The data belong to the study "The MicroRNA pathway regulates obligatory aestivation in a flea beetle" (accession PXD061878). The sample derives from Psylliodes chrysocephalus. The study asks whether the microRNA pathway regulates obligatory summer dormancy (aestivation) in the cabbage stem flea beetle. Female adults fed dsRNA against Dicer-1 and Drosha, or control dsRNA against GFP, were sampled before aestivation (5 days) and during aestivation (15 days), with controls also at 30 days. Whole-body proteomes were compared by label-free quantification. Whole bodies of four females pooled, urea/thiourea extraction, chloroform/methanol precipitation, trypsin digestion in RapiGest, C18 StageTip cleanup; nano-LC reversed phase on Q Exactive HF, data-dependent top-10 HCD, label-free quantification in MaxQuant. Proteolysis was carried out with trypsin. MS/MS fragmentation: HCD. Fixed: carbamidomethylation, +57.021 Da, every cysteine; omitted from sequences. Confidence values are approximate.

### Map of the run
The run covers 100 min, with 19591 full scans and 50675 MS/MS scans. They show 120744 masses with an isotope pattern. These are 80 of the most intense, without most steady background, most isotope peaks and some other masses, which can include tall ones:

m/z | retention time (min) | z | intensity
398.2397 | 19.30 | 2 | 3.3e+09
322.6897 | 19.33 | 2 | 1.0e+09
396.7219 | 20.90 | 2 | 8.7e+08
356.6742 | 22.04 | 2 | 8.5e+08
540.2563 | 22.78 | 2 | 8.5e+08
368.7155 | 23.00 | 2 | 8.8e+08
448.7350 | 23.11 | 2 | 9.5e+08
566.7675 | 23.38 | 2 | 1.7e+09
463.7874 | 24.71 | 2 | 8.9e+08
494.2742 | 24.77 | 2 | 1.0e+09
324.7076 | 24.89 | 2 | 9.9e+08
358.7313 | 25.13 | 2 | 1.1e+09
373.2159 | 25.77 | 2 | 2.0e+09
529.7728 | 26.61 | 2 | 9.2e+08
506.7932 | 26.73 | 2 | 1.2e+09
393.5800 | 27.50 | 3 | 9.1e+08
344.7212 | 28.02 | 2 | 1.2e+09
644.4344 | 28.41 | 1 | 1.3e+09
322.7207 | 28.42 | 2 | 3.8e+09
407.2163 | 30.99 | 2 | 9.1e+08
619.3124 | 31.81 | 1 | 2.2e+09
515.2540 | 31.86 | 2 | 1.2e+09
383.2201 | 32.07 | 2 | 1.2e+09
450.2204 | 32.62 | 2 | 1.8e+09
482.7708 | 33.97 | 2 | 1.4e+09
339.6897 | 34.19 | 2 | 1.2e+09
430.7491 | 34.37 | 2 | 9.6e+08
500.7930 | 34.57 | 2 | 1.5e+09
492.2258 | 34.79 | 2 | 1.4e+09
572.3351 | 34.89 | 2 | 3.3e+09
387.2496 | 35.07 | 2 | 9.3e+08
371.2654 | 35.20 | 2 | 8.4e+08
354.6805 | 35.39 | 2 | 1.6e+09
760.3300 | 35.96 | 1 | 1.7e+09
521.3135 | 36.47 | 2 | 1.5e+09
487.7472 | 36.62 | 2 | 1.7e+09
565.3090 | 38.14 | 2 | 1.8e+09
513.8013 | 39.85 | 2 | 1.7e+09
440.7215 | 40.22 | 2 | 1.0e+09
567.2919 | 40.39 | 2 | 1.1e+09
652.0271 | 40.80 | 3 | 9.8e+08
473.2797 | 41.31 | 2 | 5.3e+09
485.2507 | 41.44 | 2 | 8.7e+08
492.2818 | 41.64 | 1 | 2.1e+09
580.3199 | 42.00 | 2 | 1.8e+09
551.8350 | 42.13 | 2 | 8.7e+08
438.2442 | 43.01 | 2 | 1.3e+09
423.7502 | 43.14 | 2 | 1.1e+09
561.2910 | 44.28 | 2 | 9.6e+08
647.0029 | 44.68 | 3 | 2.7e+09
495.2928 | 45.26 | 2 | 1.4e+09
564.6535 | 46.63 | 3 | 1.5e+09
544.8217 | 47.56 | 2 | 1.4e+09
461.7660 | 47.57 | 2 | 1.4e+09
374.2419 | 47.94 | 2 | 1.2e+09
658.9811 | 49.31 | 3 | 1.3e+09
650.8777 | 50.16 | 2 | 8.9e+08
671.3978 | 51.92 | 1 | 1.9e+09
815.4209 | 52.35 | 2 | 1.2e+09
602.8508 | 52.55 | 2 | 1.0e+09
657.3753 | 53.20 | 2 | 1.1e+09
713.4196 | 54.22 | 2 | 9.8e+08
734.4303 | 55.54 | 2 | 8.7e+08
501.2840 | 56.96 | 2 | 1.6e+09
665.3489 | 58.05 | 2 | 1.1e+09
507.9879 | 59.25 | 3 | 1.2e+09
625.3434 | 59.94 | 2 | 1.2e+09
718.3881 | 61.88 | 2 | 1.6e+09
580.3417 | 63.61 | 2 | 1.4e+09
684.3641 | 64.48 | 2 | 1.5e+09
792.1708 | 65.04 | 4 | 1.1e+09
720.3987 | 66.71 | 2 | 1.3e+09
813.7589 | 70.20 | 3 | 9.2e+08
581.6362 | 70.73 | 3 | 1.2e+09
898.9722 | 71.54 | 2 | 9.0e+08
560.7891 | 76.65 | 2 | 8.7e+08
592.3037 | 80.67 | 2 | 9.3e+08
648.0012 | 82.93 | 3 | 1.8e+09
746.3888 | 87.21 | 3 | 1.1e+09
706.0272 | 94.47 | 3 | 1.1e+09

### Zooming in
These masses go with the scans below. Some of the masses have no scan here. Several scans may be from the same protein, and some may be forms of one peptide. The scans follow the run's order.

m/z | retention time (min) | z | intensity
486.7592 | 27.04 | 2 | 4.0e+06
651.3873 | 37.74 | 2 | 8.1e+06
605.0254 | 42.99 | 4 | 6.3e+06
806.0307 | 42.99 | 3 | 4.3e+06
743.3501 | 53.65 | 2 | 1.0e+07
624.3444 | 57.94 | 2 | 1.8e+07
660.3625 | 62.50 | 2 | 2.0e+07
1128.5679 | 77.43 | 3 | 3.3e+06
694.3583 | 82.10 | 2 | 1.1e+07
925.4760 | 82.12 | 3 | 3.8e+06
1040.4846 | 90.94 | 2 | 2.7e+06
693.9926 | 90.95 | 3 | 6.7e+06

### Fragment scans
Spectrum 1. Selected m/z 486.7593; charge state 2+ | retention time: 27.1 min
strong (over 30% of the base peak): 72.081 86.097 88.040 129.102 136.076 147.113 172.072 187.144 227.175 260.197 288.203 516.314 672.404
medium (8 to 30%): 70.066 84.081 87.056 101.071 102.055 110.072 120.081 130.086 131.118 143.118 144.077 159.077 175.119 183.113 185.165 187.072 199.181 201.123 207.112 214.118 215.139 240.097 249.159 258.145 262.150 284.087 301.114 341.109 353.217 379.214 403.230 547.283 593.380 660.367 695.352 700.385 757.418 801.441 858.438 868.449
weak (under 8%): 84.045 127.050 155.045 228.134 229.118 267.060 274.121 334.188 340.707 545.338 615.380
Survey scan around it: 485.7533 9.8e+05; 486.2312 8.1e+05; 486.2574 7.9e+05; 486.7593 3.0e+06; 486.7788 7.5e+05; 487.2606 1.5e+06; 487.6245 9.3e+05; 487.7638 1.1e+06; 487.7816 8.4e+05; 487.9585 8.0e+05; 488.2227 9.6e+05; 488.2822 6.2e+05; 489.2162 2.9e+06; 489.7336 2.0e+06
Potential peptides:
  NGEGVIDIR | firm
Labelled peaks:
ion	m/z
y1	175.119
y2	288.203
y3	403.230
y4	516.314
y5	615.380
y6	672.404
y7	801.441
b2	172.072
b3	301.114
b2-NH3	155.045
b3-NH3	284.087
b4-NH3	341.109
a1	87.056
a2	144.077
imm V	72.081
imm E-H2O	84.045
imm L/I	86.097
imm D	88.040
imm E	102.055

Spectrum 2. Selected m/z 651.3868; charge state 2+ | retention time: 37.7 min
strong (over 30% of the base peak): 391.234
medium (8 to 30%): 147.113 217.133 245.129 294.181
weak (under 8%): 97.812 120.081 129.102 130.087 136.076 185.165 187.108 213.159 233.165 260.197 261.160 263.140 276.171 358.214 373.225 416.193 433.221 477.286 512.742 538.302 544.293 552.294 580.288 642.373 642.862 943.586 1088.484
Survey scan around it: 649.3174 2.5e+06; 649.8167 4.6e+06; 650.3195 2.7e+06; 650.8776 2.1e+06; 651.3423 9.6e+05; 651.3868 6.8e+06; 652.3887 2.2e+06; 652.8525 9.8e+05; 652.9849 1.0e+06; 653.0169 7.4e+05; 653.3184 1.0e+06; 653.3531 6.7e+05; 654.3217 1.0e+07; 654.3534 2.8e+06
Potential peptides:
  NDKNTLELILK selected as M+1 | fair
  PFLGSRVGINIK selected as M+1 | speculative
More than one peptide fits the precursor and some of the fragments.
Labelled peaks, taking the likeliest candidate:
ion	m/z
y1	147.113
y2	260.197
y8	943.586
y1-H2O	129.102
y1-NH3	130.087
precursor-NH3(2+)	642.373

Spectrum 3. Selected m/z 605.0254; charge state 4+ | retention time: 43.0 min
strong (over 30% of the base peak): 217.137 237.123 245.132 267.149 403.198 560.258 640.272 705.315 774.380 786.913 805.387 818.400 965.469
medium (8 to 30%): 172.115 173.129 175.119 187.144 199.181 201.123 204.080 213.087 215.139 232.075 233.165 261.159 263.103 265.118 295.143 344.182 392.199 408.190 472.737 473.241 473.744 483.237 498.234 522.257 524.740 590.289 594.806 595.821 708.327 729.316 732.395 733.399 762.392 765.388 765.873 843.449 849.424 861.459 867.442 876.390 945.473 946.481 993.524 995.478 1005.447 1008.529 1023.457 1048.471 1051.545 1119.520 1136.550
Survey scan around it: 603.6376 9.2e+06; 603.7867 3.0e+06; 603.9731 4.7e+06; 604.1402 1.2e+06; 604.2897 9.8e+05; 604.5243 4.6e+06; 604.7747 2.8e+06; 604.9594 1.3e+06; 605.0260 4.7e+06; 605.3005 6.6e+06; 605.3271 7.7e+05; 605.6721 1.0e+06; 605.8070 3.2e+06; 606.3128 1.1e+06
Potential peptides:
  FFELHDSFICAGGEPGKDTCK selected as M+2 | good
Labelled peaks:
ion	m/z
y3	408.190
y6	708.327
y7	805.387
y7(2+)	403.198
y10	1048.471
y10(2+)	524.740
y11	1119.520
y11(2+)	560.258
y12(2+)	640.272
b2	295.143
b7	876.390
b8	1023.457
b9	1136.550
b8-H2O	1005.447
a2	267.149

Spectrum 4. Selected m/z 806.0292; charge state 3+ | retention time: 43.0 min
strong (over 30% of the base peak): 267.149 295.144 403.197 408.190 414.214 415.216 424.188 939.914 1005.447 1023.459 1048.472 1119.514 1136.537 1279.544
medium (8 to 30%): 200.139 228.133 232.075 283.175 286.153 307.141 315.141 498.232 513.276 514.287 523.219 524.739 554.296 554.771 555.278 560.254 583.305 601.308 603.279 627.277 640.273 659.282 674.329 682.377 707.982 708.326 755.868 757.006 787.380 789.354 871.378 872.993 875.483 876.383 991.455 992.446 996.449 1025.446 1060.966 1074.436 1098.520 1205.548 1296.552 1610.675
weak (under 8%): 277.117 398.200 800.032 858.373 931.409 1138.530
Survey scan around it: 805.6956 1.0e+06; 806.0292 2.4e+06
Potential peptides:
  FFELHDSFICAGGEPGKDTCK selected as M+1 | firm
Labelled peaks:
ion	m/z
y2	307.141
y3	408.190
y4	523.219
y6	708.326
y7(2+)	403.197
y9	991.455
y10	1048.472
y10(2+)	524.739
y11	1119.514
y11(2+)	560.254
y12	1279.544
y12(2+)	640.273
y16(2+)	871.378
y17(2+)	939.914
y18(2+)	996.449
y19(2+)	1060.966
b2	295.144
b3	424.188
b5	674.329
b6	789.354
b7	876.383
b8	1023.459
b9	1136.537
b10	1296.552
b14	1610.675
y7-H2O	787.380
y17-NH3(2+)	931.409
b7-H2O	858.373
b8-H2O	1005.447
a2	267.149
precursor-NH3(3+)	800.032
CA internal	232.075
FE internal	277.117
PGK internal	283.175
PGKD internal	398.200
PGKDTC internal	659.282

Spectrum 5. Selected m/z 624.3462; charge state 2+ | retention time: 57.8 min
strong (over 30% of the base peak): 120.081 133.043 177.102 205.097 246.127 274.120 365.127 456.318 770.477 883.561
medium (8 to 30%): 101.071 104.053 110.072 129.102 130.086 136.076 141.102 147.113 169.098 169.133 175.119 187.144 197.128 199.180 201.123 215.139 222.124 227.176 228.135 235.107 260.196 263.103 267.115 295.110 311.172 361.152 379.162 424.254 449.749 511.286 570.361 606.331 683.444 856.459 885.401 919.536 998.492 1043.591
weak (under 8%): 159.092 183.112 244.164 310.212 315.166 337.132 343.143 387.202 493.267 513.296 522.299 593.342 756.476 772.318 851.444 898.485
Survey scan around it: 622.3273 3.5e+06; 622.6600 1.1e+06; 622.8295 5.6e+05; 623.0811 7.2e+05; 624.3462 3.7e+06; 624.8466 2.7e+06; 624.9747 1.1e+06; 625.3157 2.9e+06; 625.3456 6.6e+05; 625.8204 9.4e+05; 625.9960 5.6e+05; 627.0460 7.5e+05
Potential peptides:
  GFCLSINPVLK | firm
Labelled peaks:
ion	m/z
y1	147.113
y2	260.196
y4	456.318
y5	570.361
y6	683.444
y7	770.477
y8	883.561
y9	1043.591
y9(2+)	522.299
b2	205.097
b3	365.127
y1-H2O	129.102
y1-NH3	130.086
y9-H2O(2+)	513.296
a2	177.102
a3	337.132
PV-CO internal	169.133
LS-H2O internal	183.112
PV internal	197.128
LS internal	201.123
IN internal	228.135
CL-CO internal	246.127
CL internal	274.120
PVL internal	310.212
NPV internal	311.172
SIN internal	315.166
CLS-H2O internal	343.143
CLS internal	361.152
INPV internal	424.254
imm F	120.081
imm C(cam)	133.043

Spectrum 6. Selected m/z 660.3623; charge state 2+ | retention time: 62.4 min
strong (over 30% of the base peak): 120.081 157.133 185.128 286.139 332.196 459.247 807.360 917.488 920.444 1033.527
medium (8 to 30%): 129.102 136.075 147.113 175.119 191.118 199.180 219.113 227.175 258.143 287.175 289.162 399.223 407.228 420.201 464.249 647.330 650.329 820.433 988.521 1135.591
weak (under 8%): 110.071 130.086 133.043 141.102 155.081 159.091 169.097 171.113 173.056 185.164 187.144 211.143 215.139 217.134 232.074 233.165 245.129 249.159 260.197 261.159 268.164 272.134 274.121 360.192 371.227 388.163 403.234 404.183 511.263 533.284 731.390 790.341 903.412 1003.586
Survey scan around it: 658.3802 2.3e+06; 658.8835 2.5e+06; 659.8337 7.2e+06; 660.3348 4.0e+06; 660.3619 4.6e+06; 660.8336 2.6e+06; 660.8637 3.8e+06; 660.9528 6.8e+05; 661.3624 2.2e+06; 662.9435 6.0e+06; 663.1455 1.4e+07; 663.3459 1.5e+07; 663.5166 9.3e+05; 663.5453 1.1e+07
Potential peptides:
  AIFAPGIWGPYK | firm
Labelled peaks:
ion	m/z
y1	147.113
y3	407.228
y4	464.249
y5	650.329
y7	820.433
y8	917.488
y8(2+)	459.247
y9	988.521
y10	1135.591
b2	185.128
b3	332.196
b4	403.234
y1-H2O	129.102
y1-NH3	130.086
a2	157.133
AP-CO internal	141.102
PG internal	155.081
AP internal	169.097
GI internal	171.113
FA-CO internal	191.118
FA internal	219.113
IF-CO internal	233.165
IF internal	261.159
PGI internal	268.164
PGIWG internal	511.263
imm F	120.081
imm Y	136.075
imm W	159.091
Likely co-fragmented peptide: DGIILCNLMNR/2 at m/z 659.83, with b2 173.056, y1 175.119, b3 286.139, y2 289.162, b4 399.223, y3 420.201, y4 533.284, y5 647.330, y6 807.360, y7 920.444, y8 1033.527

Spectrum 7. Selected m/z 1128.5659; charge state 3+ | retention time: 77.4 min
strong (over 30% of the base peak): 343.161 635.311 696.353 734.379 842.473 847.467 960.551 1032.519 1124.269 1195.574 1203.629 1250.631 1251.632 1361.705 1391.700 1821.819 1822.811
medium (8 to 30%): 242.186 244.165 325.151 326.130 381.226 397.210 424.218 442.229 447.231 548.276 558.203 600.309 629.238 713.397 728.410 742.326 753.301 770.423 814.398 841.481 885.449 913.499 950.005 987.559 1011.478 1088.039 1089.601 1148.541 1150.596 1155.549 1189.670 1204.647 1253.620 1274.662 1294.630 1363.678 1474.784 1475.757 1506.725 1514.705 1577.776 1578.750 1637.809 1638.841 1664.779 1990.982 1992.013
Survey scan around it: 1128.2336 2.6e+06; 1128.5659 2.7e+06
Potential peptides:
  LLKPGGQ(deam)LFLTFGDETSADPVYFDFLEHPK selected as M+1 | good
Labelled peaks:
ion	m/z
y2	244.165
y3	381.226
y6	770.423
y7	885.449
y8	1032.519
y9	1195.574
y10	1294.630
y11	1391.700
y11(2+)	696.353
y12	1506.725
y13	1577.776
y14	1664.779
y27(2+)	1514.705
y28(2+)	1578.750
b19	1992.013

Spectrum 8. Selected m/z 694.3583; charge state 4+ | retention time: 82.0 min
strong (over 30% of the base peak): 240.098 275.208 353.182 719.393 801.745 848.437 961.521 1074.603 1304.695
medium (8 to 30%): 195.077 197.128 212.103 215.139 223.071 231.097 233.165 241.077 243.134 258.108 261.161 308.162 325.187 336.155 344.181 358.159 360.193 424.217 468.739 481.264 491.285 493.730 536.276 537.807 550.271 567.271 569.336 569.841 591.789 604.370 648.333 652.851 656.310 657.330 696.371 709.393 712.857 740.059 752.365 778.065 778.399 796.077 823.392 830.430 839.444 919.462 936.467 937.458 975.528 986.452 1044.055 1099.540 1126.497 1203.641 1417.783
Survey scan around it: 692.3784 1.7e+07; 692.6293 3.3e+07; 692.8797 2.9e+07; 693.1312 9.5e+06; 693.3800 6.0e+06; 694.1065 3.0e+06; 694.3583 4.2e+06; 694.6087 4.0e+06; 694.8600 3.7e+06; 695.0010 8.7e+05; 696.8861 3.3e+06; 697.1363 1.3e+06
Potential peptides:
  EQLANMHIQQYLTELLEDLTDKK selected as M+1 | firm
Labelled peaks:
ion	m/z
y2	275.208
y4	491.285
y5	604.370
y6	719.393
y7	848.437
y8	961.521
y8(2+)	481.264
y9	1074.603
y9(2+)	537.807
y10	1203.641
y11	1304.695
y11(2+)	652.851
y12	1417.783
y12(2+)	709.393
y16(2+)	975.528
y17(2+)	1044.055
y17(3+)	696.371
y18(3+)	740.059
y19(3+)	778.065
y20(3+)	801.745
y21(3+)	839.444
b2	258.108
b8	937.458
y7-H2O	830.430
b2-H2O	240.098
b3-H2O	353.182
b4-H2O	424.217
LT-H2O internal	197.128
LT internal	215.139
TE internal	231.097
EL internal	243.134
LTE internal	344.181
LED internal	358.159
y19(3+)+i	778.399

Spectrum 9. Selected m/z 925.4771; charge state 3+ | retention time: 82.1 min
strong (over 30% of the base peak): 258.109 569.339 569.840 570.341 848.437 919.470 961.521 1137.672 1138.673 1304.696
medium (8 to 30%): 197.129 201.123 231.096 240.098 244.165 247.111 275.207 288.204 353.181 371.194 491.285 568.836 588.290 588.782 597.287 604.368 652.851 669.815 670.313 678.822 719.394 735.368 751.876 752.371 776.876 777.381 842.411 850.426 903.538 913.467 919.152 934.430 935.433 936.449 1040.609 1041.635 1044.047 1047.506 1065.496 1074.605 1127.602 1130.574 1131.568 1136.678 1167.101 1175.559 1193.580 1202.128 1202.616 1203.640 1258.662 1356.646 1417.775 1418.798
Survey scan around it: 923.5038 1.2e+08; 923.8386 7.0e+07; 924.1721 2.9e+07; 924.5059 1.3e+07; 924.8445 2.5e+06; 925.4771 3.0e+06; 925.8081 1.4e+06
Potential peptides:
  EQLANMHIQQYLTELLEDLTDKK selected as M+1 | firm
Labelled peaks:
ion	m/z
y2	275.207
y4	491.285
y5	604.368
y6	719.394
y7	848.437
y8	961.521
y9	1074.605
y10	1203.640
y11	1304.696
y11(2+)	652.851
y12	1417.775
y17(2+)	1044.047
y20(2+)	1202.128
y21(2+)	1258.662
b2	258.109
b3	371.194
b9	1065.496
b10	1193.580
b10(2+)	597.287
b11	1356.646
b11(2+)	678.822
b12(2+)	735.368
b14(2+)	850.426
b2-H2O	240.098
b3-H2O	353.181
b9-H2O	1047.506
b10-H2O	1175.559
b10-H2O(2+)	588.290
b10-NH3(2+)	588.782
b11-H2O(2+)	669.815
b11-NH3(2+)	670.313
b13-H2O(2+)	776.876
b13-NH3(2+)	777.381
precursor-H2O(3+)	919.152
precursor-NH3(3+)	919.470
TE internal	231.096

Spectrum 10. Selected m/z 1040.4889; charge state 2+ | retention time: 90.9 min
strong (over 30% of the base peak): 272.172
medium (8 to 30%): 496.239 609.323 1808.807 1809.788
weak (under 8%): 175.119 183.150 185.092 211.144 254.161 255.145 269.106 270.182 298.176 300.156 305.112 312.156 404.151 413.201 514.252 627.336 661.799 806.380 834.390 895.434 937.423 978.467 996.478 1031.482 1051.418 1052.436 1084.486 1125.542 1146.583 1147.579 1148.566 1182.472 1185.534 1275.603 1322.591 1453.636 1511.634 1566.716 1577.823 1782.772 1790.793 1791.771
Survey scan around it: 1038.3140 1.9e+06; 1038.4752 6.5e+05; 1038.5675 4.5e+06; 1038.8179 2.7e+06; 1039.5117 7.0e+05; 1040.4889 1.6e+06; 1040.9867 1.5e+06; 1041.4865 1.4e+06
Potential peptides:
  (ac)-AAIDTIMHTFMGNFTDPR | firm
Labelled peaks:
ion	m/z
y1	175.119
y2	272.172
y7	806.380
y8	937.423
y9	1084.486
y10	1185.534
y11	1322.591
y11(2+)	661.799
y12	1453.636
y13	1566.716
y14(2+)	834.390
y15	1782.772
b2	185.092
b3	298.176
b4	413.201
b5	514.252
b6	627.336
b8	895.434
b9	996.478
b16	1808.807
y2-H2O	254.161
y2-NH3	255.145
b5-H2O	496.239
b6-H2O	609.323
b9-H2O	978.467
b10-H2O	1125.542
b16-H2O	1790.793
b16-NH3	1791.771
a3	270.182
precursor-H2O(2+)	1031.482
MH internal	269.106
AID internal	300.156

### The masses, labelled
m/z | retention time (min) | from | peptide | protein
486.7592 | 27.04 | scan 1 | NGEGVIDIR | Phenoloxidase-activating factor 2 (A0A9P0GAW6)
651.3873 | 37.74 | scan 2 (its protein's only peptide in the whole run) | NDKNTLELILK selected as M+1 (uncertain) | CHK kinase-like domain-containing protein (A0A9P0G4P8), if the peptide is right (rests on one peptide)
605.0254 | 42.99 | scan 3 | FFELHDSFICAGGEPGKDTCK selected as M+2 | Phenoloxidase-activating factor 2 (A0A9P0GAW6)
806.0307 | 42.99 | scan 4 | FFELHDSFICAGGEPGKDTCK selected as M+1 | Phenoloxidase-activating factor 2 (A0A9P0GAW6)
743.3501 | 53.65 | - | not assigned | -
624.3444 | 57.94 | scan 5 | GFCLSINPVLK | Methyltransferase type 12 domain-containing protein (A0A9P0GBM7)
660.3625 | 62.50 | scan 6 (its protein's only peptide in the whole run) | AIFAPGIWGPYK | MADF domain-containing protein (A0A9P0CKF1) (rests on one peptide)
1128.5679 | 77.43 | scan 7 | LLKPGGQ(deam)LFLTFGDETSADPVYFDFLEHPK selected as M+1 | Methyltransferase type 12 domain-containing protein (A0A9P0GBM7)
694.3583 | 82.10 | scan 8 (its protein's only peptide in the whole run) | EQLANMHIQQYLTELLEDLTDKK selected as M+1 | MADF domain-containing protein (A0A9P0CKF1) (rests on one peptide)
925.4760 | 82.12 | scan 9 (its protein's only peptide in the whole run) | EQLANMHIQQYLTELLEDLTDKK selected as M+1 | MADF domain-containing protein (A0A9P0CKF1) (rests on one peptide)
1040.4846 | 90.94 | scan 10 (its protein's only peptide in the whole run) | (ac)-AAIDTIMHTFMGNFTDPR | Elongation of very long chain fatty acids protein (A0A9P0GKK9) (rests on one peptide)
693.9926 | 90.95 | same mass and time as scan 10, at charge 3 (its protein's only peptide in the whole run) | (ac)-AAIDTIMHTFMGNFTDPR | Elongation of very long chain fatty acids protein (A0A9P0GKK9) (rests on one peptide)

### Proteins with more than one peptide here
- Scans 1, 3 and 4: 2 peptides of Phenoloxidase-activating factor 2 (PSYICH_LOCUS8850, A0A9P0GAW6). These scans cover residues 92-100 and 327-347 of its 412 residues.
- Scans 5 and 7: 2 peptides of Methyltransferase type 12 domain-containing protein (PSYICH_LOCUS7905, A0A9P0GBM7). These scans cover residues 130-159 and 213-223 of its 274 residues.
- Scans 6, 8 and 9: 2 peptides of MADF domain-containing protein (PSYICH_LOCUS3086, A0A9P0CKF1). These scans cover residues 515-526 and 562-584 of its 622 residues.